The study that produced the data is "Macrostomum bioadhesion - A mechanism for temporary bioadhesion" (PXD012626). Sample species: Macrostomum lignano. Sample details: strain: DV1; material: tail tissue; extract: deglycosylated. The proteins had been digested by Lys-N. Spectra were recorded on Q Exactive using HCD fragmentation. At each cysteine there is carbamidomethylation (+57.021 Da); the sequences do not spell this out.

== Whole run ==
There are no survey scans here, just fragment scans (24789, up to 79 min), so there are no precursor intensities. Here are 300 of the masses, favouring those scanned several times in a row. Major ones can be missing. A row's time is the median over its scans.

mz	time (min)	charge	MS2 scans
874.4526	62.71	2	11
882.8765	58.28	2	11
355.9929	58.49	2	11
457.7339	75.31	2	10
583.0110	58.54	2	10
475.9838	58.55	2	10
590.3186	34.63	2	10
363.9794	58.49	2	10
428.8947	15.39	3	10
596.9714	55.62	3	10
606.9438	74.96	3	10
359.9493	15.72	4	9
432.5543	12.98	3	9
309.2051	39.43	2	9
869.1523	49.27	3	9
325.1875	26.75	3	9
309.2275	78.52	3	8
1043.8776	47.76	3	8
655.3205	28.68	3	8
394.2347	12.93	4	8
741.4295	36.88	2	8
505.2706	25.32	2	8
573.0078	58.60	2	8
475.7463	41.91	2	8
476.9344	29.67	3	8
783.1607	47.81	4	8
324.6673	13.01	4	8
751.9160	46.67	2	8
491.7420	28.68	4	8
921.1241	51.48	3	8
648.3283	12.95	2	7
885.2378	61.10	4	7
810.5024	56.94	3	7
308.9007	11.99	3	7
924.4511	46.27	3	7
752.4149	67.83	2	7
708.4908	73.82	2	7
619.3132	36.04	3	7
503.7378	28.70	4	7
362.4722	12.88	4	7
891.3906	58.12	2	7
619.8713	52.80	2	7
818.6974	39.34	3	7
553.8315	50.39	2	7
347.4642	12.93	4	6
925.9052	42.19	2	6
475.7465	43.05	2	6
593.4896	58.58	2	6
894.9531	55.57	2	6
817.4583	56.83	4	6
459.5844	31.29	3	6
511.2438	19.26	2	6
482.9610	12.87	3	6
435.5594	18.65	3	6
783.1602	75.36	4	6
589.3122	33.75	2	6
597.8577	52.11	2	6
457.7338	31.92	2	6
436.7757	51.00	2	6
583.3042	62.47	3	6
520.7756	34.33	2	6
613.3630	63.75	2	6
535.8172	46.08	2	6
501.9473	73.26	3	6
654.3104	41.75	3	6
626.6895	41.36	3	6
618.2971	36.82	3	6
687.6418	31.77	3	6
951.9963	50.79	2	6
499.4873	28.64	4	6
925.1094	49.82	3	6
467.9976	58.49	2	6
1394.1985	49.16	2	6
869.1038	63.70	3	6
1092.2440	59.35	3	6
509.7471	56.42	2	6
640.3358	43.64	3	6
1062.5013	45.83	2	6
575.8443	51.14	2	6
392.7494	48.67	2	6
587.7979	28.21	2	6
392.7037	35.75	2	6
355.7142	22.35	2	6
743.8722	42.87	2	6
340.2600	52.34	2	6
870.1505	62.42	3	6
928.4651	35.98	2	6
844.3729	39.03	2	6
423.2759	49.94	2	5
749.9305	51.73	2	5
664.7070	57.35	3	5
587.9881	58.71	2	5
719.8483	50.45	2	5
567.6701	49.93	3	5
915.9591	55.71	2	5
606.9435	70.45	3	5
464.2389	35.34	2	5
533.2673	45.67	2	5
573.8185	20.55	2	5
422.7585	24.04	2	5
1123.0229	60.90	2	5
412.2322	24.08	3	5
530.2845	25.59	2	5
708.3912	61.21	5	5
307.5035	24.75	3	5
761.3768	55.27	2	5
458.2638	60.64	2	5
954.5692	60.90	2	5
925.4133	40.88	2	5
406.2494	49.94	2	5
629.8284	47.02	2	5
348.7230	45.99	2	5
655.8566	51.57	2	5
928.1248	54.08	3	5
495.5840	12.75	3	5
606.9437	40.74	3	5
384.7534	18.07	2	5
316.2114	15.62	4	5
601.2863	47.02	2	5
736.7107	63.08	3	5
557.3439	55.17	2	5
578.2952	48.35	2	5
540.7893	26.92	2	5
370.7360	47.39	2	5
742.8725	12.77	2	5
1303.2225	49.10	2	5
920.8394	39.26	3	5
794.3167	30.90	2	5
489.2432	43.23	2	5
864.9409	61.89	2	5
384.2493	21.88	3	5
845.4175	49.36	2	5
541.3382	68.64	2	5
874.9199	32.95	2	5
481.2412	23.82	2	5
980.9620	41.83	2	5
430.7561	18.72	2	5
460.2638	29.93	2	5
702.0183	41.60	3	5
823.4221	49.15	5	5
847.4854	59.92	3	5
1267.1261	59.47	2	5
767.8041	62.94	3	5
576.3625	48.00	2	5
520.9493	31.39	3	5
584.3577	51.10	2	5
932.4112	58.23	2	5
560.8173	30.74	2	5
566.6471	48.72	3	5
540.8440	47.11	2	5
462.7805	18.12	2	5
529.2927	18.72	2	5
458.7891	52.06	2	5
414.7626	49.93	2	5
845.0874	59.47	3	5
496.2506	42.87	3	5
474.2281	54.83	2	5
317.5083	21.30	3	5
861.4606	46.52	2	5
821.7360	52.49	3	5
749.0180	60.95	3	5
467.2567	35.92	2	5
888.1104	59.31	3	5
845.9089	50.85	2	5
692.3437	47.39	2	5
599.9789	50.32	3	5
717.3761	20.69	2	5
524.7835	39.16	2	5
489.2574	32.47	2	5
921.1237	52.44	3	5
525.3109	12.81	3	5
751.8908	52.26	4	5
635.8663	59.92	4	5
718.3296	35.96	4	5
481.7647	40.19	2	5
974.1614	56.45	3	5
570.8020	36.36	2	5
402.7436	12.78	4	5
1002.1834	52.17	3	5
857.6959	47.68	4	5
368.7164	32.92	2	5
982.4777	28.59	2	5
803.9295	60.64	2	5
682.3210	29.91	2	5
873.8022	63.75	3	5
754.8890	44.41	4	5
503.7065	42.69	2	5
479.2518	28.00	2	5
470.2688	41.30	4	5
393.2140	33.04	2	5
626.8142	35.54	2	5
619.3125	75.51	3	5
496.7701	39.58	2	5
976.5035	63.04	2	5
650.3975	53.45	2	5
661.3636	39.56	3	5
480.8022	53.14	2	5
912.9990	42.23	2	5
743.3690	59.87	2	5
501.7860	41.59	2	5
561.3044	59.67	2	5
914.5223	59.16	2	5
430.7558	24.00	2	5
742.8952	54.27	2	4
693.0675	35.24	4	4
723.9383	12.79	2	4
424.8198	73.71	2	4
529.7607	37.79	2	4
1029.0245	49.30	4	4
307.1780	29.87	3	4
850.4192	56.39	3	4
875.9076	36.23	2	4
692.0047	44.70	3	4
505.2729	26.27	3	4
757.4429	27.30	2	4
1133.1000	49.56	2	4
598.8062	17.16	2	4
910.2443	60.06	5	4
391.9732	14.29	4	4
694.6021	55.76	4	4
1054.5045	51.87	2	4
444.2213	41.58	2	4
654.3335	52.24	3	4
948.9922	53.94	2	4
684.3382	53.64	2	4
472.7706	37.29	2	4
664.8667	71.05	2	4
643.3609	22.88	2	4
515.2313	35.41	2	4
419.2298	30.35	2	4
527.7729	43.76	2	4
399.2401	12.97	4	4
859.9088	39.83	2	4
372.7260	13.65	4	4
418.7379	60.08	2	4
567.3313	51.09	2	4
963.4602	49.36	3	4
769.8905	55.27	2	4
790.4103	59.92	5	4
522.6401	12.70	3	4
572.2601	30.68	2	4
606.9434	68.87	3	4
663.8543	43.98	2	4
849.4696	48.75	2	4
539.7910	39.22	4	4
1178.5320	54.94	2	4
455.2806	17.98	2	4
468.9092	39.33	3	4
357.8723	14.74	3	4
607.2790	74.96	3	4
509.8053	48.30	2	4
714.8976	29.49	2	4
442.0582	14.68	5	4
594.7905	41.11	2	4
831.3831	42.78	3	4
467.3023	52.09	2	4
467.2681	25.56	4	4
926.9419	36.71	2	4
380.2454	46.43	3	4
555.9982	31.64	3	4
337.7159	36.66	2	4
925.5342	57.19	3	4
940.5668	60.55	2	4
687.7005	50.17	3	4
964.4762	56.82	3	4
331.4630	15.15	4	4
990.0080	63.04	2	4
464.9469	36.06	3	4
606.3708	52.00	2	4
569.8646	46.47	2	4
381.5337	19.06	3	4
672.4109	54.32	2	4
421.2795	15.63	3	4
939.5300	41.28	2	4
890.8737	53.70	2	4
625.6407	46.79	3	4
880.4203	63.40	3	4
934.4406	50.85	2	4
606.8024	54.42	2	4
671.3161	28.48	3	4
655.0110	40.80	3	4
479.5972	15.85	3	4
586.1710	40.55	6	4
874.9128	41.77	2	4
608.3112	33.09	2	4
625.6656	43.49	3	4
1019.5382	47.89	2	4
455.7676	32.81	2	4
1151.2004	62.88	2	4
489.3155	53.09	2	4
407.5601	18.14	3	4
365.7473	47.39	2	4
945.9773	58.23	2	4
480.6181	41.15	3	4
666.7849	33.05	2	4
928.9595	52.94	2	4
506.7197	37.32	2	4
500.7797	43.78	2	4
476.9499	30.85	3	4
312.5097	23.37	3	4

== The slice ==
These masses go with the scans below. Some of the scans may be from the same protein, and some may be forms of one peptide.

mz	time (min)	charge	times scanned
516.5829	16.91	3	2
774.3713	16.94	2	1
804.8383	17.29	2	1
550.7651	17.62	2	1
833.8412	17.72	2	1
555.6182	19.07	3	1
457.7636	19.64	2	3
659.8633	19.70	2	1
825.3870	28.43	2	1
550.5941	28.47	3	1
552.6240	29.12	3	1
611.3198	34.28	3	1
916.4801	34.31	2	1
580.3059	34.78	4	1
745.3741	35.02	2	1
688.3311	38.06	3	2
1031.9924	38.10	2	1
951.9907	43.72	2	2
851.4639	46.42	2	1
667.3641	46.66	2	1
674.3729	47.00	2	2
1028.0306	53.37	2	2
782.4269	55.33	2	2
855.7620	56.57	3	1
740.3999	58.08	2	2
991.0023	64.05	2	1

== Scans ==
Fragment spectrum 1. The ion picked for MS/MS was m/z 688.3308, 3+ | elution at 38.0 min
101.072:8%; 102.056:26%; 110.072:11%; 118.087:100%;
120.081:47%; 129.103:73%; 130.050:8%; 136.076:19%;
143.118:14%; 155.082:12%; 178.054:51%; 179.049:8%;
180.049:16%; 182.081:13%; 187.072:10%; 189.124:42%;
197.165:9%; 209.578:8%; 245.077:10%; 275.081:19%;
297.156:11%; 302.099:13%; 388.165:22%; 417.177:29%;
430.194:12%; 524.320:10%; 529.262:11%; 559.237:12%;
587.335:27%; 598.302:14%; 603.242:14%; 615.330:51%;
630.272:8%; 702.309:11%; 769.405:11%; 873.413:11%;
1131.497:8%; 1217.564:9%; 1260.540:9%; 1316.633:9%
Proposed peptide: KVNCIPGFDGEVKDADEAV 90%
Protein: Propionyl-CoA carboxylase alpha chain, mitochondrial (BOX15_Mlig032858g2, A0A267H633)
Ions assigned: 118.087 (y1), 189.124 (y2), 615.330 (b5), 769.405 (b7), 1217.564 (b11), 1316.633 (b12), 873.413 (b16 2+), 598.302 (b5-NH3), 587.335 (a5), 302.099 (DGE internal), 388.165 (NCI internal), 417.177 (PGFD internal), 430.194 (KDAD internal), 603.242 (PGFDGE internal), 102.056 (immonium E), 120.081 (immonium F)

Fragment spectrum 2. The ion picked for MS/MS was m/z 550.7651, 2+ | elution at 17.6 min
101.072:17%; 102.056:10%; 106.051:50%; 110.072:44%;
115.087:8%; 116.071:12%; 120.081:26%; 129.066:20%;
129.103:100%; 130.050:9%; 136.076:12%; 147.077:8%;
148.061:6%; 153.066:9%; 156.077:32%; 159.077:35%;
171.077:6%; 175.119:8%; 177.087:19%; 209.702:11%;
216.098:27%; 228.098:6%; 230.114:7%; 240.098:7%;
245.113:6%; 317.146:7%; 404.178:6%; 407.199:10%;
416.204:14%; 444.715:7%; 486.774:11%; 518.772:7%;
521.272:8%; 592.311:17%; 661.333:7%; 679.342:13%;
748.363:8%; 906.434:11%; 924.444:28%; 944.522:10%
Proposed peptide: KSGTFASSTGAS 90%
Protein: Tyrosine-protein kinase ephrin type A/B receptor-like domain-containing protein (BOX15_Mlig000890g4, A0A267FZ56)
Ions assigned: 106.051 (y1), 177.087 (y2), 521.272 (b5), 592.311 (b6), 679.342 (b7), 924.444 (b10), 159.077 (y2-H2O), 216.098 (y3-H2O), 317.146 (y4-H2O), 404.178 (y5-H2O), 661.333 (b7-H2O), 748.363 (b8-H2O), 906.434 (b10-H2O), 230.114 (TGA internal), 120.081 (immonium F)

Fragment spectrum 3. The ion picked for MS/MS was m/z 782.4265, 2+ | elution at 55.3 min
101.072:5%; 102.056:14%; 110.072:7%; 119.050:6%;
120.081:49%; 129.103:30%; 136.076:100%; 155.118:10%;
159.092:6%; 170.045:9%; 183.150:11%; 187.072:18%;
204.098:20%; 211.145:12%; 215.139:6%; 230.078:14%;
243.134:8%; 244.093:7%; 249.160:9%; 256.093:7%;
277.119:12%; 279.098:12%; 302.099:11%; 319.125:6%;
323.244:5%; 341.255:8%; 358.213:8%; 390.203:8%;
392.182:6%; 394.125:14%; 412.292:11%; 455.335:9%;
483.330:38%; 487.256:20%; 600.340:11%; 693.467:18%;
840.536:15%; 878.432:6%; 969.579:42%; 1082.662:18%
Proposed peptide: KLVAAPLFELYDNA 99%
Protein: Cleavage and polyadenylation specificity factor subunit 5 (A0A1I8H1U2)
Ions assigned: 204.098 (y2), 319.125 (y3), 341.255 (b3), 412.292 (b4), 483.330 (b5), 693.467 (b7), 840.536 (b8), 969.579 (b9), 1082.662 (b10), 187.072 (y2-NH3), 302.099 (y3-NH3), 323.244 (b3-H2O), 455.335 (a5), 183.150 (PL-CO internal), 211.145 (PL internal), 215.139 (EL-CO internal), 230.078 (DN internal), 243.134 (EL internal), 277.119 (FE internal), 279.098 (YD internal), 358.213 (PLF internal), 390.203 (LFE internal), 392.182 (LYD internal), 487.256 (PLFE internal), 600.340 (PLFEL internal), 102.056 (immonium E), 120.081 (immonium F), 136.076 (immonium Y)

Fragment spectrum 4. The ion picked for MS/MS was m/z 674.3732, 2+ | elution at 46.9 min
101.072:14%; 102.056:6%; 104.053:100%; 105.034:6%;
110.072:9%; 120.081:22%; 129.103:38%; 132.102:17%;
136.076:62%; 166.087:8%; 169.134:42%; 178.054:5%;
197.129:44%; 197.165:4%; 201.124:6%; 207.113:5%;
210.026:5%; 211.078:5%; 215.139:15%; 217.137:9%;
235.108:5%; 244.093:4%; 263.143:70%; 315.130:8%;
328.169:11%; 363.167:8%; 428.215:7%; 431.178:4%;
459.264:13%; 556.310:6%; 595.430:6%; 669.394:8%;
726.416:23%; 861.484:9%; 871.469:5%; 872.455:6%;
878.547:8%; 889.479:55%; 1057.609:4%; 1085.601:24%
Proposed peptide: KIANEIGYPVMI 99%
Protein: Propionyl-CoA carboxylase alpha chain, mitochondrial (BOX15_Mlig032858g2, A0A267H633)
Ions assigned: 132.102 (y1), 263.143 (y2), 459.264 (y4), 556.310 (b5), 669.394 (b6), 726.416 (b7), 889.479 (b8), 1085.601 (b10), 871.469 (b8-H2O), 872.455 (b8-NH3), 861.484 (a8), 1057.609 (a10), 169.134 (PV-CO internal), 197.129 (PV internal), 244.093 (NE internal), 315.130 (ANE internal), 328.169 (PVM internal), 428.215 (IANE internal), 102.056 (immonium E), 104.053 (immonium M), 136.076 (immonium Y)

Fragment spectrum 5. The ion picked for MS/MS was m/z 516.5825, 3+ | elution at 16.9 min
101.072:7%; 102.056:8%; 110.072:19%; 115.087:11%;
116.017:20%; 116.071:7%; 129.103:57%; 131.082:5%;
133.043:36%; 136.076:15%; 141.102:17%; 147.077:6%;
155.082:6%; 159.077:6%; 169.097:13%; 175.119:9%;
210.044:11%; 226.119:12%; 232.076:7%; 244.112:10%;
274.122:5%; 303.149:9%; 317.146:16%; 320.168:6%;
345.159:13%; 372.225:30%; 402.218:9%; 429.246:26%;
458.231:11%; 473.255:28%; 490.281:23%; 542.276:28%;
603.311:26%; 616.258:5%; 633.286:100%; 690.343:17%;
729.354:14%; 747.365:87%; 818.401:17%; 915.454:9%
Proposed peptide: KCIACPAGSSSGPGAK 99%
Protein: Tyrosine-protein kinase ephrin type A/B receptor-like domain-containing protein (BOX15_Mlig000890g4, A0A267FZ56)
Ions assigned: 372.225 (y4), 429.246 (y5), 603.311 (y7), 690.343 (y8), 747.365 (y9), 818.401 (y10), 915.454 (y11), 458.231 (y11 2+), 402.218 (b3), 473.255 (b4), 633.286 (b5), 317.146 (b5 2+), 129.103 (y1-H2O), 729.354 (y9-H2O), 616.258 (b5-NH3), 141.102 (PA-CO internal), 155.082 (GP internal), 169.097 (PA internal), 226.119 (PAG internal), 232.076 (AC internal), 274.122 (CI internal), 345.159 (CIA internal), 133.043 (immonium C(cam))

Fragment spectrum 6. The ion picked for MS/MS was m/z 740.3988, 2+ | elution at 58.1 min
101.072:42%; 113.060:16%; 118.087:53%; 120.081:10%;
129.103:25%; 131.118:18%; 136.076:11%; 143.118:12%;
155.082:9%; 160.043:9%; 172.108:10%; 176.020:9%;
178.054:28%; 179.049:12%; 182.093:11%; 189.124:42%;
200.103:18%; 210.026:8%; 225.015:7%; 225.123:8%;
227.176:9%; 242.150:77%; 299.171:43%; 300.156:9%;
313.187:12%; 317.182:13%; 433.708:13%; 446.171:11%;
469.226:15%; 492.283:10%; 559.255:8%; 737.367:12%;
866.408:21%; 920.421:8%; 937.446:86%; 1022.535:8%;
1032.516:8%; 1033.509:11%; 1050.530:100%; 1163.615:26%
Proposed peptide: KSYLNMEAILQAV 99%
Protein: Propionyl-CoA carboxylase alpha chain, mitochondrial (BOX15_Mlig032858g2, A0A267H633)
Ions assigned: 118.087 (y1), 189.124 (y2), 317.182 (y3), 492.283 (b4), 737.367 (b6), 866.408 (b7), 433.708 (b7 2+), 937.446 (b8), 469.226 (b8 2+), 1050.530 (b9), 1163.615 (b10), 299.171 (y3-H2O), 300.156 (y3-NH3), 920.421 (b8-NH3), 1032.516 (b9-H2O), 1033.509 (b9-NH3), 1022.535 (a9), 172.108 (QA-CO internal), 200.103 (QA internal), 227.176 (IL internal), 242.150 (LQ internal), 313.187 (LQA internal), 446.171 (NMEA internal), 101.072 (immonium Q), 136.076 (immonium Y)

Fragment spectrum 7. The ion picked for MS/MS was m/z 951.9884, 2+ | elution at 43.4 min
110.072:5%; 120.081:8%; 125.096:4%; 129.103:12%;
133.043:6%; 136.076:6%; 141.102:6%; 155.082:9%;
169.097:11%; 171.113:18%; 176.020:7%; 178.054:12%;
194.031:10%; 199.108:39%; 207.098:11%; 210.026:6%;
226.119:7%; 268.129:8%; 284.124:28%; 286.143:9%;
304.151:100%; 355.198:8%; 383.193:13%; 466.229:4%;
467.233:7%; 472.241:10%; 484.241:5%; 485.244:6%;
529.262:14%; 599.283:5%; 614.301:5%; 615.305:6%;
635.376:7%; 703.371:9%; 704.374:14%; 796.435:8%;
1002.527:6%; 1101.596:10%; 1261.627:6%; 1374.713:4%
Proposed peptide: KFVQLADEAVCIGPAPTS 90%
Protein: Propionyl-CoA carboxylase alpha chain, mitochondrial (BOX15_Mlig032858g2, A0A267H633)
Ions assigned: 207.098 (y2), 304.151 (y3), 472.241 (y5), 529.262 (y6), 1002.527 (b9), 1101.596 (b10), 1261.627 (b11), 1374.713 (b12), 286.143 (y3-H2O), 226.119 (GPA internal), 120.081 (immonium F), 133.043 (immonium C(cam))

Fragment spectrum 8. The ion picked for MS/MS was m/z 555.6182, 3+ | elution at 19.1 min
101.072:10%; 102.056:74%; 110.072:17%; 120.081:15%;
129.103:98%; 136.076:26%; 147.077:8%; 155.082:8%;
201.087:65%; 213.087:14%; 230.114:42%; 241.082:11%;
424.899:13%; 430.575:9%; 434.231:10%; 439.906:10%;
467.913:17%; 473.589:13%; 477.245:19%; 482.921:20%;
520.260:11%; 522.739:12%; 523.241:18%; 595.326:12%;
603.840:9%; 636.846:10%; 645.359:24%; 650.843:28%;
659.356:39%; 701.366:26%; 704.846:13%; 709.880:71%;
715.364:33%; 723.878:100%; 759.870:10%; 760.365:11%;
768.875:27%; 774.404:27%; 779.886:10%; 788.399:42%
Proposed peptide: KQAREGYRLSQEEA 90%
Protein: Propionyl-CoA carboxylase alpha chain, mitochondrial (BOX15_Mlig032858g2, A0A267H633)
Ions assigned: 704.846 (y12 2+), 768.875 (y13 2+), 595.326 (b10 2+), 659.356 (b11 2+), 723.878 (b12 2+), 788.399 (b13 2+), 201.087 (y2-H2O), 759.870 (y13-H2O 2+), 760.365 (y13-NH3 2+), 650.843 (b11-NH3 2+), 715.364 (b12-NH3 2+), 779.886 (b13-NH3 2+), 101.072 (immonium Q), 102.056 (immonium E), 136.076 (immonium Y)

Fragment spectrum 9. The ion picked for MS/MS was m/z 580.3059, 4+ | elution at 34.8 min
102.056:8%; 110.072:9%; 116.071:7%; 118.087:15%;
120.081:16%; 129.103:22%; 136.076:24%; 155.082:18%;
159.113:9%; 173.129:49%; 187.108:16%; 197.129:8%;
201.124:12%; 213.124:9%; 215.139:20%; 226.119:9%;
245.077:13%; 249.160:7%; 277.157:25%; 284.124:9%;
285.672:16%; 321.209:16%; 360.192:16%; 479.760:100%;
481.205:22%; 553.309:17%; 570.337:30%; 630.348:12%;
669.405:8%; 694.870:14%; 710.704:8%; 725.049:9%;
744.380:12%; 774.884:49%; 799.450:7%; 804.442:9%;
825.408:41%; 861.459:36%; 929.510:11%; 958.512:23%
Proposed peptide: KRVADVTCENPLRRFGETAV 90%
Protein: Tyrosine-protein kinase ephrin type A/B receptor-like domain-containing protein (BOX15_Mlig000890g4, A0A267FZ56)
Ions assigned: 118.087 (y1), 630.348 (y11 2+), 694.870 (y12 2+), 774.884 (y13 2+), 825.408 (y14 2+), 570.337 (b5), 285.672 (b5 2+), 669.405 (b6), 710.704 (b18 3+), 553.309 (b5-NH3), 277.157 (b5-NH3 2+), 102.056 (immonium E), 120.081 (immonium F)

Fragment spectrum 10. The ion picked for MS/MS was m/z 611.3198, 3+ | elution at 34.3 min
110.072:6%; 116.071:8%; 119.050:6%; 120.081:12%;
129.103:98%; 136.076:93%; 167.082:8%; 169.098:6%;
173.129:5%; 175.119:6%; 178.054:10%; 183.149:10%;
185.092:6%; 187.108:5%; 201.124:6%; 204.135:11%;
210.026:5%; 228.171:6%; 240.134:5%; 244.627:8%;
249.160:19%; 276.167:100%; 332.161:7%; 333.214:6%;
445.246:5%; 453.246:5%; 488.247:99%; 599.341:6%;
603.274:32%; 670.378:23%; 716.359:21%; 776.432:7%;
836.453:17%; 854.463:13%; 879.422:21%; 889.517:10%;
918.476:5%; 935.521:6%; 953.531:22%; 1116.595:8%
Proposed peptide: KVIEEAPSVYIDPDTR 99%
Protein: Propionyl-CoA carboxylase alpha chain, mitochondrial (BOX15_Mlig032858g2, A0A267H633)
Ions assigned: 175.119 (y1), 276.167 (y2), 488.247 (y4), 244.627 (y4 2+), 603.274 (y5), 716.359 (y6), 879.422 (y7), 228.171 (b2), 599.341 (b5), 670.378 (b6), 854.463 (b8), 953.531 (b9), 1116.595 (b10), 836.453 (b8-H2O), 935.521 (b9-H2O), 167.082 (PS-H2O internal), 169.098 (AP internal), 185.092 (PS internal), 187.108 (SV internal), 136.076 (immonium Y)

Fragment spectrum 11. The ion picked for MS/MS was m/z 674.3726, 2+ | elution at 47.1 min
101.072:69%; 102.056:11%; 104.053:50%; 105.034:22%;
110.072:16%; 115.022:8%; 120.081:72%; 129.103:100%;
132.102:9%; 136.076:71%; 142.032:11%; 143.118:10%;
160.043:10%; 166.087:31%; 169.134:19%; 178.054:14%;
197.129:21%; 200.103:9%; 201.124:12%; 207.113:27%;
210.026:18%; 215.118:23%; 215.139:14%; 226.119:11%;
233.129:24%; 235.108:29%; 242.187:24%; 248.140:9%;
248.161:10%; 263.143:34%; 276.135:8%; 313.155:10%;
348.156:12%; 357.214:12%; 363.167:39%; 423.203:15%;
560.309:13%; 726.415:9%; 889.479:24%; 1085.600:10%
The same precursor as scan 4 and at about the same time. The peaks in common include that scan's b7, b8, b10, y1 and y2.
Proposed peptide: KIANEIGYPVMI 90%
Protein: Propionyl-CoA carboxylase alpha chain, mitochondrial (BOX15_Mlig032858g2, A0A267H633)
Ions assigned: 132.102 (y1), 263.143 (y2), 242.187 (b2), 726.415 (b7), 889.479 (b8), 1085.600 (b10), 102.056 (immonium E), 104.053 (immonium M), 136.076 (immonium Y)

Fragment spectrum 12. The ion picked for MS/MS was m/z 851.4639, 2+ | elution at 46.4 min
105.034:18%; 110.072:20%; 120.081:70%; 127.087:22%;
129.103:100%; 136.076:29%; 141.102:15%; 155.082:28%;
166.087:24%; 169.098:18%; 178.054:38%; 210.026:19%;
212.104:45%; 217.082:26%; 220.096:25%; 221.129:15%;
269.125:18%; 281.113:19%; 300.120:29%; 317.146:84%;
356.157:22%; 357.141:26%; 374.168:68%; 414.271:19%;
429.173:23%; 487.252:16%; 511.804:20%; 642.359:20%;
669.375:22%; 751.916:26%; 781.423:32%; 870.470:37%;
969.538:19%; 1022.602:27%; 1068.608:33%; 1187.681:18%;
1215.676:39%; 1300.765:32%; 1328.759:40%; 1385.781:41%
Proposed peptide: KRLEDLDVVFLGPNS 99%
Protein: Propionyl-CoA carboxylase alpha chain, mitochondrial (BOX15_Mlig032858g2, A0A267H633)
Ions assigned: 220.096 (y2), 317.146 (y3), 374.168 (y4), 487.252 (y5), 642.359 (b5), 870.470 (b7), 969.538 (b8), 1068.608 (b9), 1215.676 (b10), 1328.759 (b11), 1385.781 (b12), 300.120 (y3-NH3), 356.157 (y4-H2O), 357.141 (y4-NH3), 1187.681 (a10), 1300.765 (a11), 127.087 (GP-CO internal), 155.082 (GP internal), 212.104 (PN internal), 269.125 (GPN internal), 120.081 (immonium F)

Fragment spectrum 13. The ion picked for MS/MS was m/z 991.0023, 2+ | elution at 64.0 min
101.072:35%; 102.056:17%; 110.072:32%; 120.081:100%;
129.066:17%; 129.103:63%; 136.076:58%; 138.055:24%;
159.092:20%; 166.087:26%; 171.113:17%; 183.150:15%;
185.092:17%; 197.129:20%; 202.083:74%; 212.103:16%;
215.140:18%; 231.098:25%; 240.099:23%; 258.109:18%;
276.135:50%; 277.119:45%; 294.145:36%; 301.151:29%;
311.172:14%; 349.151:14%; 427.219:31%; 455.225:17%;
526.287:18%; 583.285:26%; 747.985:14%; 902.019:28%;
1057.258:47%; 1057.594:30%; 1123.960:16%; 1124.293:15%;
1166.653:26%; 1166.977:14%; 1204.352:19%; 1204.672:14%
Proposed peptide: SNVQTAPSIEVFALTEQF 60%
Protein: Uncharacterized protein (BOX15_Mlig013047g1, A0A267GL87), if the peptide is right
Ions assigned: 166.087 (y1), 294.145 (y2), 202.083 (b2), 301.151 (b3), 276.135 (y2-H2O), 277.119 (y2-NH3), 583.285 (b6-H2O), 427.219 (PSIE internal), 526.287 (PSIEV internal), 101.072 (immonium Q), 102.056 (immonium E), 120.081 (immonium F)

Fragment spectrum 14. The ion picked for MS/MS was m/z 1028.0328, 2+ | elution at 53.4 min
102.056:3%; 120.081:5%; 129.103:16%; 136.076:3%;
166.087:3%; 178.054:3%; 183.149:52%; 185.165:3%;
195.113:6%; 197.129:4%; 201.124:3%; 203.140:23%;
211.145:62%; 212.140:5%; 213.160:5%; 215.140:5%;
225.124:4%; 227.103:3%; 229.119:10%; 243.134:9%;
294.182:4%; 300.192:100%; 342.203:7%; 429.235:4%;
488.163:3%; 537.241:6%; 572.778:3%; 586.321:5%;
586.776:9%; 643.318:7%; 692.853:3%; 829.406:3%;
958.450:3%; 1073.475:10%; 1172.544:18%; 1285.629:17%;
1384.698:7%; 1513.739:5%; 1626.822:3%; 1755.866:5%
Proposed peptide: KAGETVNEEDVIVELEPLA 99%
Protein: Propionyl-CoA carboxylase alpha chain, mitochondrial (BOX15_Mlig032858g2, A0A267H633)
Ions assigned: 203.140 (y2), 300.192 (y3), 429.235 (y4), 586.321 (b6), 829.406 (b8), 958.450 (b9), 1073.475 (b10), 537.241 (b10 2+), 1172.544 (b11), 586.776 (b11 2+), 1285.629 (b12), 643.318 (b12 2+), 1384.698 (b13), 692.853 (b13 2+), 1513.739 (b14), 1626.822 (b15), 1755.866 (b16), 183.149 (PL-CO internal), 185.165 (VI-CO internal), 201.124 (TV internal), 211.145 (PL internal), 213.160 (VI internal), 215.140 (EL-CO internal), 225.124 (EL-H2O internal), 227.103 (EP internal), 229.119 (VE internal), 243.134 (EL internal), 342.203 (IVE internal), 488.163 (NEED internal), 102.056 (immonium E)

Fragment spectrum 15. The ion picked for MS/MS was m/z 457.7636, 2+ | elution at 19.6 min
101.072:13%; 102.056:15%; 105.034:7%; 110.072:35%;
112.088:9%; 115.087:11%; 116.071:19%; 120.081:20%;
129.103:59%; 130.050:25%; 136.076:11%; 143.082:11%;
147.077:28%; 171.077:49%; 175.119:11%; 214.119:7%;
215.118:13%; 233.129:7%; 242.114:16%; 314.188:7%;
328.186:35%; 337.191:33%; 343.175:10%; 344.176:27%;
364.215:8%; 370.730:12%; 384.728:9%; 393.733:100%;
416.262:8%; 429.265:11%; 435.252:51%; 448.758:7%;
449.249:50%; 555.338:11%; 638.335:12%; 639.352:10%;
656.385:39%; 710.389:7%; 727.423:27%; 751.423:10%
Proposed peptide: none found

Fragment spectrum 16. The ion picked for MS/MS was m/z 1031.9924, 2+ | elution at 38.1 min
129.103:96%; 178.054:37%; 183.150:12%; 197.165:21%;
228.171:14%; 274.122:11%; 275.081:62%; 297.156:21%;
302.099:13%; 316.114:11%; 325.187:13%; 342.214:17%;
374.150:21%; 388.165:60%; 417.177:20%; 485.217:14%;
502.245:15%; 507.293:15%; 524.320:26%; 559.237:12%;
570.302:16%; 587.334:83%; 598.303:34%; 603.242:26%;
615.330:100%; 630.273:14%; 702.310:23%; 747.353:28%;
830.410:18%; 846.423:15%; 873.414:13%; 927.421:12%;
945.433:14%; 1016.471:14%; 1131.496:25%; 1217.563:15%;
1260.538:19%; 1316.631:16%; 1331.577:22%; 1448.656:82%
Same neutral mass as scan 1, at another charge and at about the same time. The peaks in common include scan 1's b5, b11, b12 and b16 2+.
Proposed peptide: KVNCIPGFDGEVKDADEAV 90%
Protein: Propionyl-CoA carboxylase alpha chain, mitochondrial (BOX15_Mlig032858g2, A0A267H633)
Ions assigned: 747.353 (y7), 846.423 (y8), 1448.656 (y14), 228.171 (b2), 342.214 (b3), 502.245 (b4), 615.330 (b5), 1217.563 (b11), 1316.631 (b12), 873.414 (b16 2+), 325.187 (b3-NH3), 485.217 (b4-NH3), 598.303 (b5-NH3), 587.334 (a5), 302.099 (DGE internal), 316.114 (ADE internal), 374.150 (VNC internal), 388.165 (NCI internal), 417.177 (PGFD internal), 603.242 (PGFDGE internal)

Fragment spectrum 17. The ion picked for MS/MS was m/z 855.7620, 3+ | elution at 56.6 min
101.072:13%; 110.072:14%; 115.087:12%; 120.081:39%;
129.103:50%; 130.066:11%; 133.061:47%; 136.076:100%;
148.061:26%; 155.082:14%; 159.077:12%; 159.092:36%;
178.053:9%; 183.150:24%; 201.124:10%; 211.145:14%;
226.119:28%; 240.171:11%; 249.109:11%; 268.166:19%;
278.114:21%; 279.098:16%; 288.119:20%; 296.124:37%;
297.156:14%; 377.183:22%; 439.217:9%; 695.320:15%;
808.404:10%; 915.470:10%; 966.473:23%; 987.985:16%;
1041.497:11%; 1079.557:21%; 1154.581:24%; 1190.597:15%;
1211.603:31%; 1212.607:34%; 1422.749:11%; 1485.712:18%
Proposed peptide: KCYGSVISALPQALSRFDFQYN at M+1 90%
Protein: Cleavage and polyadenylation specificity factor subunit 5 (A0A1I8H1U2)
Ions assigned: 133.061 (y1), 296.124 (y2), 1485.712 (y12), 695.320 (b6), 808.404 (b7), 966.473 (b9), 1079.557 (b10), 278.114 (y2-H2O), 279.098 (y2-NH3), 439.217 (b8-H2O 2+), 297.156 (PQA internal), 101.072 (immonium Q), 120.081 (immonium F), 136.076 (immonium Y)

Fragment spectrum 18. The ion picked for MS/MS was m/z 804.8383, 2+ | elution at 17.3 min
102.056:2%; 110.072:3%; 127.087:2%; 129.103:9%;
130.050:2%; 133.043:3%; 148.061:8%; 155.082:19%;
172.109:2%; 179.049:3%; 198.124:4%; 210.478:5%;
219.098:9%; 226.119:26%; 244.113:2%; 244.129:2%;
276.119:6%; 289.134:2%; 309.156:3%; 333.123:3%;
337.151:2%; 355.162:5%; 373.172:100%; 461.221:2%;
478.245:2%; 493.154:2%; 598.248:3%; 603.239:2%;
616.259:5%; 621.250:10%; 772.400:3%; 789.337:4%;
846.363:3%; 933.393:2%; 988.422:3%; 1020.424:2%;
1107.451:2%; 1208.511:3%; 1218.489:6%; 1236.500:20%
Proposed peptide: KCTACPAGSSSEPGAE 99%
Protein: Tyrosine-protein kinase ephrin type A/B receptor-like domain-containing protein (BOX15_Mlig000890g4, A0A267FZ56)
Ions assigned: 148.061 (y1), 219.098 (y2), 276.119 (y3), 373.172 (y4), 988.422 (y11), 289.134 (b2), 461.221 (b4), 621.250 (b5), 789.337 (b7), 846.363 (b8), 933.393 (b9), 1020.424 (b10), 1107.451 (b11), 1236.500 (b12), 130.050 (y1-H2O), 355.162 (y4-H2O), 603.239 (b5-H2O), 1218.489 (b12-H2O), 1208.511 (a12), 127.087 (PG-CO internal), 155.082 (PG internal), 226.119 (PAG internal), 333.123 (CTA internal), 493.154 (CTAC internal), 102.056 (immonium E), 133.043 (immonium C(cam))

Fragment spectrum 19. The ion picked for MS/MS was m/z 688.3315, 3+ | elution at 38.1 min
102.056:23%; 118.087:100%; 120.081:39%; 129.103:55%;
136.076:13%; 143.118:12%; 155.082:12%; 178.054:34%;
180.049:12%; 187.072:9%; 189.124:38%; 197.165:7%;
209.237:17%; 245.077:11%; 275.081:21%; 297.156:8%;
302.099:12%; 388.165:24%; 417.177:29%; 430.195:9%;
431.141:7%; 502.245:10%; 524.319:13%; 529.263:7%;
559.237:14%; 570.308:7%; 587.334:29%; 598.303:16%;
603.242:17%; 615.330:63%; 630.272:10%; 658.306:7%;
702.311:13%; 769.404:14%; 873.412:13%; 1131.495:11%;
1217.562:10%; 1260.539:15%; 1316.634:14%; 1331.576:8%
The same precursor as scan 1 and at about the same time. Shared peaks include scan 1's b5, b7, b11, b12, b16 2+, y1 and y2.
Proposed peptide: KVNCIPGFDGEVKDADEAV 90%
Protein: Propionyl-CoA carboxylase alpha chain, mitochondrial (BOX15_Mlig032858g2, A0A267H633)
Ions assigned: 118.087 (y1), 189.124 (y2), 502.245 (b4), 615.330 (b5), 769.404 (b7), 1217.562 (b11), 1316.634 (b12), 873.412 (b16 2+), 598.303 (b5-NH3), 587.334 (a5), 155.082 (PG internal), 187.072 (GE internal), 245.077 (DE internal), 275.081 (NC internal), 302.099 (DGE internal), 388.165 (NCI internal), 417.177 (PGFD internal), 430.195 (KDAD internal), 431.141 (DADE internal), 603.242 (PGFDGE internal), 102.056 (immonium E), 120.081 (immonium F)

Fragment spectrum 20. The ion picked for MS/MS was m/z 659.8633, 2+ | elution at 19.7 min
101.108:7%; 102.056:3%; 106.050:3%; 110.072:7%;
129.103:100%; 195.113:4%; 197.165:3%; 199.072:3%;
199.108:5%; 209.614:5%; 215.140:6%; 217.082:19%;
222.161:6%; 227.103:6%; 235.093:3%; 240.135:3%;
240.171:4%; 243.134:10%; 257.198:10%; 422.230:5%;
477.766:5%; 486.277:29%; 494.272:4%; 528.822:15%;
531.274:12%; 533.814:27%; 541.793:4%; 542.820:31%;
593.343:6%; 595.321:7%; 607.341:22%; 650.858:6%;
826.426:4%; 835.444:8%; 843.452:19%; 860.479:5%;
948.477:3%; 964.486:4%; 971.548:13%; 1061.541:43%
Proposed peptide: KAIRAMGDKIES 90%
Protein: Propionyl-CoA carboxylase alpha chain, mitochondrial (BOX15_Mlig032858g2, A0A267H633)
Ions assigned: 106.050 (y1), 235.093 (y2), 843.452 (b8), 422.230 (b8 2+), 971.548 (b9), 486.277 (b9 2+), 542.820 (b10 2+), 607.341 (b11 2+), 217.082 (y2-H2O), 826.426 (b8-NH3), 477.766 (b9-NH3 2+), 533.814 (b10-H2O 2+), 101.108 (a1), 650.858 (parent-H2O 2+), 215.140 (IE-CO internal), 243.134 (IE internal), 102.056 (immonium E)

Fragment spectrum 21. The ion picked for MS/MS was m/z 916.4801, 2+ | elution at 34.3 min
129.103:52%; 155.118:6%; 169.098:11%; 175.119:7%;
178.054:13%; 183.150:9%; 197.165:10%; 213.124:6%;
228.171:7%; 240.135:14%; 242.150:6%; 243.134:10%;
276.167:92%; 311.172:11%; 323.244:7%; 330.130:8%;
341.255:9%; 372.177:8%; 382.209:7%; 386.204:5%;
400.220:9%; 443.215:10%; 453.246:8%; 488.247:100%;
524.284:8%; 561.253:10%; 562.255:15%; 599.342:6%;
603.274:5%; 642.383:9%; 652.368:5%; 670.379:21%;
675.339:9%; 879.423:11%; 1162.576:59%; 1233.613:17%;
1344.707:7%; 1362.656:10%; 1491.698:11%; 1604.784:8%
The same neutral mass as scan 10, in a different charge state and at about the same time. The peaks in common include that scan's b2, b5, b6, y1, y2, y4, y5 and y7.
Proposed peptide: KVIEEAPSVYIDPDTR 99%
Protein: Propionyl-CoA carboxylase alpha chain, mitochondrial (BOX15_Mlig032858g2, A0A267H633)
Ions assigned: 175.119 (y1), 276.167 (y2), 488.247 (y4), 603.274 (y5), 879.423 (y7), 1162.576 (y10), 1233.613 (y11), 1362.656 (y12), 1491.698 (y13), 1604.784 (y14), 228.171 (b2), 341.255 (b3), 599.342 (b5), 670.379 (b6), 1344.707 (b12), 323.244 (b3-H2O), 652.368 (b6-H2O), 642.383 (a6), 169.098 (AP internal), 243.134 (IE internal), 330.130 (EEA internal), 372.177 (IEE internal), 443.215 (IEEA internal), 675.339 (PSVYID internal)

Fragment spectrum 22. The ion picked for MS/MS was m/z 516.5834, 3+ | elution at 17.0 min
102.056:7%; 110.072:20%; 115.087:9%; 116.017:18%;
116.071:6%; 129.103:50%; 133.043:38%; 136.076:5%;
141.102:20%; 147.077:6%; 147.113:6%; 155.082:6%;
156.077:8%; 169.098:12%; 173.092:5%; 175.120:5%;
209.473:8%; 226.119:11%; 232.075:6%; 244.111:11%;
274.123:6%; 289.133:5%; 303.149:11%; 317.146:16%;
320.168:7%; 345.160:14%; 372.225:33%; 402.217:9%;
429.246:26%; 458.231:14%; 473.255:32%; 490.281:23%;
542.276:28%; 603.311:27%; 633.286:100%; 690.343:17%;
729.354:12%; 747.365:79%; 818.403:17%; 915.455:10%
Same precursor as scan 5 and at about the same time. The peaks in common include scan 5's y4, y5, y7, y8, y9, y10, y11 and y11 2+.
Proposed peptide: KCIACPAGSSSGPGAK 99%
Protein: Tyrosine-protein kinase ephrin type A/B receptor-like domain-containing protein (BOX15_Mlig000890g4, A0A267FZ56)
Ions assigned: 147.113 (y1), 372.225 (y4), 429.246 (y5), 603.311 (y7), 690.343 (y8), 747.365 (y9), 818.403 (y10), 915.455 (y11), 458.231 (y11 2+), 289.133 (b2), 402.217 (b3), 473.255 (b4), 633.286 (b5), 317.146 (b5 2+), 129.103 (y1-H2O), 729.354 (y9-H2O), 141.102 (PA-CO internal), 155.082 (GP internal), 169.098 (PA internal), 226.119 (PAG internal), 232.075 (AC internal), 274.123 (CI internal), 345.160 (CIA internal), 133.043 (immonium C(cam))

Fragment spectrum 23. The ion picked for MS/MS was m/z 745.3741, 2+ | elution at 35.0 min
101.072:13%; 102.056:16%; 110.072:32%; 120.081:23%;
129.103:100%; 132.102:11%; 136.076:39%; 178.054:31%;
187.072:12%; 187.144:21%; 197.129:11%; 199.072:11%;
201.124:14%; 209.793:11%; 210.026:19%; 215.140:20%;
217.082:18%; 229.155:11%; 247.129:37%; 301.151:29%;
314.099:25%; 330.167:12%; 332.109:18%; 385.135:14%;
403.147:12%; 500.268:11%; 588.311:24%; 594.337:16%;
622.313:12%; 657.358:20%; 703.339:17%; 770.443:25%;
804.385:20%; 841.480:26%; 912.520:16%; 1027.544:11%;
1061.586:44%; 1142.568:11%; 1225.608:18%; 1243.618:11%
Proposed peptide: KTVEAQLAADDTLD 99%
Protein: Uncharacterized protein (BOX15_Mlig013047g1, A0A267GL87)
Ions assigned: 247.129 (y2), 657.358 (b6), 770.443 (b7), 841.480 (b8), 912.520 (b9), 1027.544 (b10), 1142.568 (b11), 1243.618 (b12), 622.313 (b12 2+), 330.167 (y3-H2O), 1225.608 (b12-H2O), 314.099 (DDT-H2O internal), 332.109 (DDT internal), 403.147 (ADDT internal), 101.072 (immonium Q), 102.056 (immonium E)

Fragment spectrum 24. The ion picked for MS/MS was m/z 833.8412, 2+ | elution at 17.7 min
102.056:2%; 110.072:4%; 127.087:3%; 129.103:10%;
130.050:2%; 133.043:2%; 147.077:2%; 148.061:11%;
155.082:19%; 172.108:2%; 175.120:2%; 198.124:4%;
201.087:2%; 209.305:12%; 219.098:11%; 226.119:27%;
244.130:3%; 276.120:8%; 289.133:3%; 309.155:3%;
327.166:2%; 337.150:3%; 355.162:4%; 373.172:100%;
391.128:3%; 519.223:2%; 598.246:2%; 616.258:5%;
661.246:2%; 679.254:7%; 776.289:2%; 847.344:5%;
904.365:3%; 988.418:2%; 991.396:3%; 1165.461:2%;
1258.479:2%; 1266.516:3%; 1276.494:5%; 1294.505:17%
Proposed peptide: KCTECPAGSSSEPGAE 99%
Protein: Tyrosine-protein kinase ephrin type A/B receptor-like domain-containing protein (BOX15_Mlig000890g4, A0A267FZ56)
Ions assigned: 148.061 (y1), 219.098 (y2), 276.120 (y3), 373.172 (y4), 988.418 (y11), 289.133 (b2), 519.223 (b4), 679.254 (b5), 847.344 (b7), 904.365 (b8), 991.396 (b9), 1165.461 (b11), 1294.505 (b12), 130.050 (y1-H2O), 201.087 (y2-H2O), 355.162 (y4-H2O), 661.246 (b5-H2O), 1276.494 (b12-H2O), 1266.516 (a12), 127.087 (PG-CO internal), 155.082 (PG internal), 226.119 (PAG internal), 391.128 (CTE internal), 102.056 (immonium E), 133.043 (immonium C(cam))

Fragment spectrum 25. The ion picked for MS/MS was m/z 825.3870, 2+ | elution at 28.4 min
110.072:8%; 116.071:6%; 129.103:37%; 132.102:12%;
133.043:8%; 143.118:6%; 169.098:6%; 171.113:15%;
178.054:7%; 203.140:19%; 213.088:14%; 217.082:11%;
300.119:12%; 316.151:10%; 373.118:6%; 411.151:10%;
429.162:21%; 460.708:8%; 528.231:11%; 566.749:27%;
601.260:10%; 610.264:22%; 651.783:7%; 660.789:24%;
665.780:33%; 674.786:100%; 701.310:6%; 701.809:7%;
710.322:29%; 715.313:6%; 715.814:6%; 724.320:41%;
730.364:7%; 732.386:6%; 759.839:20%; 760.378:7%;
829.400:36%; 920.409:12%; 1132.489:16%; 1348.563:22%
Proposed peptide: KCTRDVCPDSEVAL 99%
Protein: Tyrosine-protein kinase ephrin type A/B receptor-like domain-containing protein (BOX15_Mlig000890g4, A0A267FZ56)
Ions assigned: 132.102 (y1), 203.140 (y2), 730.364 (y7), 760.378 (b6), 920.409 (b7), 460.708 (b7 2+), 1132.489 (b9), 566.749 (b9 2+), 610.264 (b10 2+), 1348.563 (b11), 674.786 (b11 2+), 724.320 (b12 2+), 759.839 (b13 2+), 601.260 (b10-H2O 2+), 665.780 (b11-H2O 2+), 715.313 (b12-H2O 2+), 715.814 (b12-NH3 2+), 732.386 (a6), 143.118 (VA-CO internal), 171.113 (VA internal), 213.088 (PD internal), 217.082 (SE internal), 300.119 (PDS internal), 316.151 (SEV internal), 373.118 (CPD internal), 429.162 (PDSE internal), 528.231 (PDSEV internal), 133.043 (immonium C(cam))

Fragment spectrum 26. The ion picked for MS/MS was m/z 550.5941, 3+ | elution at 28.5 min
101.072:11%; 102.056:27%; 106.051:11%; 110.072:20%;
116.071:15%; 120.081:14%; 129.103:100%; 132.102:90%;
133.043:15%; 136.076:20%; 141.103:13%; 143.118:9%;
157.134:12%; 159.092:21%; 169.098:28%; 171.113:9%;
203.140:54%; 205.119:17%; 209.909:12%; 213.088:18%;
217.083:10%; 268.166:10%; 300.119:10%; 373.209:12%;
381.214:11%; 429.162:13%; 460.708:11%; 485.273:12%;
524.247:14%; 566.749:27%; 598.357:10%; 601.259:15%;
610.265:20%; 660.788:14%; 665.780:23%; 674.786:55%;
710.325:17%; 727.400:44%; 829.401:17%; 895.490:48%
The same neutral mass as scan 25, at another charge and at about the same time. Shared peaks include scan 25's b7 2+, b9 2+, b10 2+, b11 2+, y1 and y2.
Proposed peptide: KCTRDVCPDSEVAL 90%
Protein: Tyrosine-protein kinase ephrin type A/B receptor-like domain-containing protein (BOX15_Mlig000890g4, A0A267FZ56)
Ions assigned: 132.102 (y1), 203.140 (y2), 460.708 (b7 2+), 566.749 (b9 2+), 610.265 (b10 2+), 674.786 (b11 2+), 601.259 (b10-H2O 2+), 665.780 (b11-H2O 2+), 300.119 (PDS internal), 429.162 (PDSE internal), 102.056 (immonium E), 133.043 (immonium C(cam))

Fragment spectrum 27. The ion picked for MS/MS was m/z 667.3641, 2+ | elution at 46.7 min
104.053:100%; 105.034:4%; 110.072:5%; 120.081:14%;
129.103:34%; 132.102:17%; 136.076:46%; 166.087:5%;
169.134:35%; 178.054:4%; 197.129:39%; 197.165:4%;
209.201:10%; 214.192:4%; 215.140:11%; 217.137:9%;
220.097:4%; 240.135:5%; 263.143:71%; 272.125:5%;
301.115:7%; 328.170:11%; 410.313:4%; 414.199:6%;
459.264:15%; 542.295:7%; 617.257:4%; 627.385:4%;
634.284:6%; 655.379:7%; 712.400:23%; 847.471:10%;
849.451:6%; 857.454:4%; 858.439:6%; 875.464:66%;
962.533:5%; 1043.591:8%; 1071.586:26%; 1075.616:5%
Proposed peptide: KIANDIGYPVMI 99%
Protein: a variant or close relative of Propionyl-CoA carboxylase alpha chain, mitochondrial (BOX15_Mlig032858g2, A0A267H633)
Ions assigned: 132.102 (y1), 263.143 (y2), 459.264 (y4), 542.295 (b5), 655.379 (b6), 712.400 (b7), 875.464 (b8), 1071.586 (b10), 857.454 (b8-H2O), 858.439 (b8-NH3), 214.192 (a2), 627.385 (a6), 847.471 (a8), 1043.591 (a10), 169.134 (PV-CO internal), 197.129 (PV internal), 301.115 (AND internal), 328.170 (PVM internal), 414.199 (IAND internal), 104.053 (immonium M), 136.076 (immonium Y)

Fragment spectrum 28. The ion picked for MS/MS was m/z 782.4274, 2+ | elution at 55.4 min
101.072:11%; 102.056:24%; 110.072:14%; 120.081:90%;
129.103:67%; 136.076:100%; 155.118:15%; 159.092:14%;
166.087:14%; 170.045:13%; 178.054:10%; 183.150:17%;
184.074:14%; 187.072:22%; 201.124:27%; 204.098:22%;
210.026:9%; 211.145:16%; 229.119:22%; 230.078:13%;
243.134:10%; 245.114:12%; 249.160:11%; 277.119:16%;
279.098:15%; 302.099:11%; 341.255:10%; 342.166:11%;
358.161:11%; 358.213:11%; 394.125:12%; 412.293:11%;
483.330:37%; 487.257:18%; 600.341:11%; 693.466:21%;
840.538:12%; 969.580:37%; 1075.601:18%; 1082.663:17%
The same precursor as scan 3 and at about the same time. The peaks in common include scan 3's b3, b4, b5, b7, b8, b9, b10 and y2.
Proposed peptide: KLVAAPLFELYDNA 99%
Protein: Cleavage and polyadenylation specificity factor subunit 5 (A0A1I8H1U2)
Ions assigned: 204.098 (y2), 341.255 (b3), 412.293 (b4), 483.330 (b5), 693.466 (b7), 840.538 (b8), 969.580 (b9), 1082.663 (b10), 187.072 (y2-NH3), 302.099 (y3-NH3), 183.150 (PL-CO internal), 211.145 (PL internal), 230.078 (DN internal), 243.134 (EL internal), 277.119 (FE internal), 279.098 (YD internal), 358.213 (PLF internal), 487.257 (PLFE internal), 600.341 (PLFEL internal), 102.056 (immonium E), 120.081 (immonium F), 136.076 (immonium Y)

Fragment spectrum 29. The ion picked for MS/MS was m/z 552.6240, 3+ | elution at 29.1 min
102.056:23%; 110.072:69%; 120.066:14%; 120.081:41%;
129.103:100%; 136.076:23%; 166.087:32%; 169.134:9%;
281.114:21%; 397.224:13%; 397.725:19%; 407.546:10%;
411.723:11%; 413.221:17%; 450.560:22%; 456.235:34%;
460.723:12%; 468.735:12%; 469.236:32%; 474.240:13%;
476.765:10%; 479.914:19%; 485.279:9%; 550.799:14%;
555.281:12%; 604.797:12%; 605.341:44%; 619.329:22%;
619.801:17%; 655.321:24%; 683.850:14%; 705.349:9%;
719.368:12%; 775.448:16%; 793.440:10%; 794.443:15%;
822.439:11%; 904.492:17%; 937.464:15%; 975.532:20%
Proposed peptide: KTVDRVAQAMHEAVT 90%
Protein: Uncharacterized protein (BOX15_Mlig013047g1, A0A267GL87)
Ions assigned: 120.066 (y1), 485.279 (b9 2+), 550.799 (b10 2+), 619.329 (b11 2+), 683.850 (b12 2+), 719.368 (b13 2+), 102.056 (y1-H2O), 655.321 (y12-H2O 2+), 705.349 (y13-NH3 2+), 476.765 (b9-NH3 2+), 110.072 (immonium H)

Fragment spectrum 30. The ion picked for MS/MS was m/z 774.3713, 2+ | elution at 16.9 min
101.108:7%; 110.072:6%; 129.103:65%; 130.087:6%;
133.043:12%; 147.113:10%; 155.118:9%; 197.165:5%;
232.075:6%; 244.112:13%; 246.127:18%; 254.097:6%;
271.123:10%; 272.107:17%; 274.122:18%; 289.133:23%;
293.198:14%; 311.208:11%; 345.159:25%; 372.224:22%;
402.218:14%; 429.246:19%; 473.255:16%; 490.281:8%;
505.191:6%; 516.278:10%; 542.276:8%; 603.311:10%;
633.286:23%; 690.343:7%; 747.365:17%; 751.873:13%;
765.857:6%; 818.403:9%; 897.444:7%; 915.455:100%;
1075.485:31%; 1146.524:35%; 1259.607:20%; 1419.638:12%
The same neutral mass as scan 22, at another charge and at about the same time. Recurring here: scan 22's y1, y4, y5, y7, y8, y9, y10 and y11.
Proposed peptide: KCIACPAGSSSGPGAK 99%
Protein: Tyrosine-protein kinase ephrin type A/B receptor-like domain-containing protein (BOX15_Mlig000890g4, A0A267FZ56)
Ions assigned: 147.113 (y1), 372.224 (y4), 429.246 (y5), 516.278 (y6), 603.311 (y7), 690.343 (y8), 747.365 (y9), 818.403 (y10), 915.455 (y11), 1075.485 (y12), 1146.524 (y13), 1259.607 (y14), 1419.638 (y15), 289.133 (b2), 402.218 (b3), 473.255 (b4), 633.286 (b5), 129.103 (y1-H2O), 130.087 (y1-NH3), 897.444 (y11-H2O), 271.123 (b2-H2O), 272.107 (b2-NH3), 101.108 (a1), 765.857 (parent-NH3 2+), 232.075 (AC internal), 246.127 (CI-CO internal), 274.122 (CI internal), 345.159 (CIA internal), 505.191 (CIAC internal), 133.043 (immonium C(cam))

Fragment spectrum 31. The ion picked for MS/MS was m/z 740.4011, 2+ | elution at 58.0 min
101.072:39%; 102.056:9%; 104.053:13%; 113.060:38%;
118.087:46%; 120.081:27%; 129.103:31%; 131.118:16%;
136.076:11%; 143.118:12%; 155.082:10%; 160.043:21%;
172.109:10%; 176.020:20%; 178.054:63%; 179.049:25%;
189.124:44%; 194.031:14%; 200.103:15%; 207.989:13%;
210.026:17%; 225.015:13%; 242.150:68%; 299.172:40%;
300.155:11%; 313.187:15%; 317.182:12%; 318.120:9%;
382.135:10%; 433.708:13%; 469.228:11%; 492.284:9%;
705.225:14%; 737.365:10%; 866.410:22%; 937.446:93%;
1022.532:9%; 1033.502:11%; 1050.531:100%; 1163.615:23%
Same precursor as scan 6 and at about the same time. The peaks in common include that scan's b7 2+, b8, b8 2+, b9, b10, y1, y2 and y3.
Proposed peptide: KSYLNMEAILQAV 99%
Protein: Propionyl-CoA carboxylase alpha chain, mitochondrial (BOX15_Mlig032858g2, A0A267H633)
Ions assigned: 118.087 (y1), 189.124 (y2), 317.182 (y3), 492.284 (b4), 737.365 (b6), 866.410 (b7), 433.708 (b7 2+), 937.446 (b8), 469.228 (b8 2+), 1050.531 (b9), 1163.615 (b10), 299.172 (y3-H2O), 300.155 (y3-NH3), 1033.502 (b9-NH3), 1022.532 (a9), 172.109 (QA-CO internal), 200.103 (QA internal), 242.150 (LQ internal), 313.187 (LQA internal), 101.072 (immonium Q), 102.056 (immonium E), 104.053 (immonium M), 136.076 (immonium Y)

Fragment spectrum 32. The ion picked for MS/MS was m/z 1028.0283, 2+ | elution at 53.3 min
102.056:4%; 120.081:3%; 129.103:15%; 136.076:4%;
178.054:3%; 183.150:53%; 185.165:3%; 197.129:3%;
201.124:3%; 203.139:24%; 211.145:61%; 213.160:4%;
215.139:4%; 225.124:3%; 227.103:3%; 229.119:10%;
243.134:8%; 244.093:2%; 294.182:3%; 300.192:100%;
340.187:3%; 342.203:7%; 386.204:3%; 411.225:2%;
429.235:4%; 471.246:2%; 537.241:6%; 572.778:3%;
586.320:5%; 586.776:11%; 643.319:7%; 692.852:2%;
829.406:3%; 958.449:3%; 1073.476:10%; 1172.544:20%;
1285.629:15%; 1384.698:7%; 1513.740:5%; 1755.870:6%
The same precursor as scan 14 and at about the same time. Shared peaks include scan 14's b12 2+, b13, b13 2+, b14, b16, y2, y3 and y4.
Proposed peptide: KAGETVNEEDVIVELEPLA 99%
Protein: Propionyl-CoA carboxylase alpha chain, mitochondrial (BOX15_Mlig032858g2, A0A267H633)
Ions assigned: 203.139 (y2), 300.192 (y3), 429.235 (y4), 386.204 (b4), 586.320 (b6), 829.406 (b8), 958.449 (b9), 1073.476 (b10), 537.241 (b10 2+), 1172.544 (b11), 586.776 (b11 2+), 1285.629 (b12), 643.319 (b12 2+), 1384.698 (b13), 692.852 (b13 2+), 1513.740 (b14), 1755.870 (b16), 411.225 (y4-H2O), 183.150 (PL-CO internal), 185.165 (VI-CO internal), 201.124 (TV internal), 211.145 (PL internal), 213.160 (VI internal), 215.139 (EL-CO internal), 225.124 (EL-H2O internal), 227.103 (EP internal), 229.119 (VE internal), 243.134 (EL internal), 244.093 (NE internal), 340.187 (LEP internal), 342.203 (IVE internal), 471.246 (VELE internal), 102.056 (immonium E)

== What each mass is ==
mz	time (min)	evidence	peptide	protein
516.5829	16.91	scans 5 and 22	KCIACPAGSSSGPGAK	Tyrosine-protein kinase ephrin type A/B receptor-like domain-containing protein (A0A267FZ56)
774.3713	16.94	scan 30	KCIACPAGSSSGPGAK	Tyrosine-protein kinase ephrin type A/B receptor-like domain-containing protein (A0A267FZ56)
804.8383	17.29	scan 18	KCTACPAGSSSEPGAE	Tyrosine-protein kinase ephrin type A/B receptor-like domain-containing protein (A0A267FZ56)
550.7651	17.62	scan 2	KSGTFASSTGAS	Tyrosine-protein kinase ephrin type A/B receptor-like domain-containing protein (A0A267FZ56)
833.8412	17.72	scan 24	KCTECPAGSSSEPGAE	Tyrosine-protein kinase ephrin type A/B receptor-like domain-containing protein (A0A267FZ56)
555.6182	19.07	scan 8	KQAREGYRLSQEEA	Propionyl-CoA carboxylase alpha chain, mitochondrial (A0A267H633)
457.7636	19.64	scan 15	not assigned	-
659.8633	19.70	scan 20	KAIRAMGDKIES	Propionyl-CoA carboxylase alpha chain, mitochondrial (A0A267H633)
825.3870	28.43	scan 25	KCTRDVCPDSEVAL	Tyrosine-protein kinase ephrin type A/B receptor-like domain-containing protein (A0A267FZ56)
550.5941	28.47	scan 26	KCTRDVCPDSEVAL	Tyrosine-protein kinase ephrin type A/B receptor-like domain-containing protein (A0A267FZ56)
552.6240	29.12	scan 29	KTVDRVAQAMHEAVT	Uncharacterized protein (A0A267GL87)
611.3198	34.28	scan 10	KVIEEAPSVYIDPDTR	Propionyl-CoA carboxylase alpha chain, mitochondrial (A0A267H633)
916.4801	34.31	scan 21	KVIEEAPSVYIDPDTR	Propionyl-CoA carboxylase alpha chain, mitochondrial (A0A267H633)
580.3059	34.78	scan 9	KRVADVTCENPLRRFGETAV	Tyrosine-protein kinase ephrin type A/B receptor-like domain-containing protein (A0A267FZ56)
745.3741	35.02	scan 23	KTVEAQLAADDTLD	Uncharacterized protein (A0A267GL87)
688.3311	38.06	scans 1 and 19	KVNCIPGFDGEVKDADEAV	Propionyl-CoA carboxylase alpha chain, mitochondrial (A0A267H633)
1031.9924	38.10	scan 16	KVNCIPGFDGEVKDADEAV	Propionyl-CoA carboxylase alpha chain, mitochondrial (A0A267H633)
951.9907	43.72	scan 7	KFVQLADEAVCIGPAPTS	Propionyl-CoA carboxylase alpha chain, mitochondrial (A0A267H633)
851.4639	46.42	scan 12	KRLEDLDVVFLGPNS	Propionyl-CoA carboxylase alpha chain, mitochondrial (A0A267H633)
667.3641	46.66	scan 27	KIANDIGYPVMI	a variant or close relative of Propionyl-CoA carboxylase alpha chain, mitochondrial (A0A267H633)
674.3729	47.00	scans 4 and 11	KIANEIGYPVMI	Propionyl-CoA carboxylase alpha chain, mitochondrial (A0A267H633)
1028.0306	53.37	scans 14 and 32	KAGETVNEEDVIVELEPLA	Propionyl-CoA carboxylase alpha chain, mitochondrial (A0A267H633)
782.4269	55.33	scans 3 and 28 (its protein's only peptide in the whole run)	KLVAAPLFELYDNA	Cleavage and polyadenylation specificity factor subunit 5 (A0A1I8H1U2) (rests on one peptide)
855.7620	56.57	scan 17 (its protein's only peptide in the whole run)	KCYGSVISALPQALSRFDFQYN at M+1	Cleavage and polyadenylation specificity factor subunit 5 (A0A1I8H1U2) (rests on one peptide)
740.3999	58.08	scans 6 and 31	KSYLNMEAILQAV	Propionyl-CoA carboxylase alpha chain, mitochondrial (A0A267H633)
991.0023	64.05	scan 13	SNVQTAPSIEVFALTEQF (uncertain)	Uncharacterized protein (A0A267GL87), if the peptide is right

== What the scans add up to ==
- Scans 1, 4, 6, 7, 8, 10, 11, 12, 14, 16, 19, 20, 21, 27, 31 and 32: 10 peptides of Propionyl-CoA carboxylase alpha chain, mitochondrial (BOX15_Mlig032858g2, A0A267H633) or of its close relatives.
- Scans 2, 5, 9, 18, 22, 24, 25, 26 and 30: 6 peptides of Tyrosine-protein kinase ephrin type A/B receptor-like domain-containing protein (BOX15_Mlig000890g4, A0A267FZ56). These scans cover residues 367-382, 421-432, 762-777, 827-856 and 863-882 of its 1007 residues.
- Scans 3, 17 and 28: 2 peptides of Cleavage and polyadenylation specificity factor subunit 5 (A0A1I8H1U2). These scans cover residues 164-199 of its 199 residues.
- Scans 23 and 29: 2 peptides of Uncharacterized protein (BOX15_Mlig013047g1, A0A267GL87). These scans cover residues 53-66 and 389-403 of its 407 residues. Scan 13 may belong here too.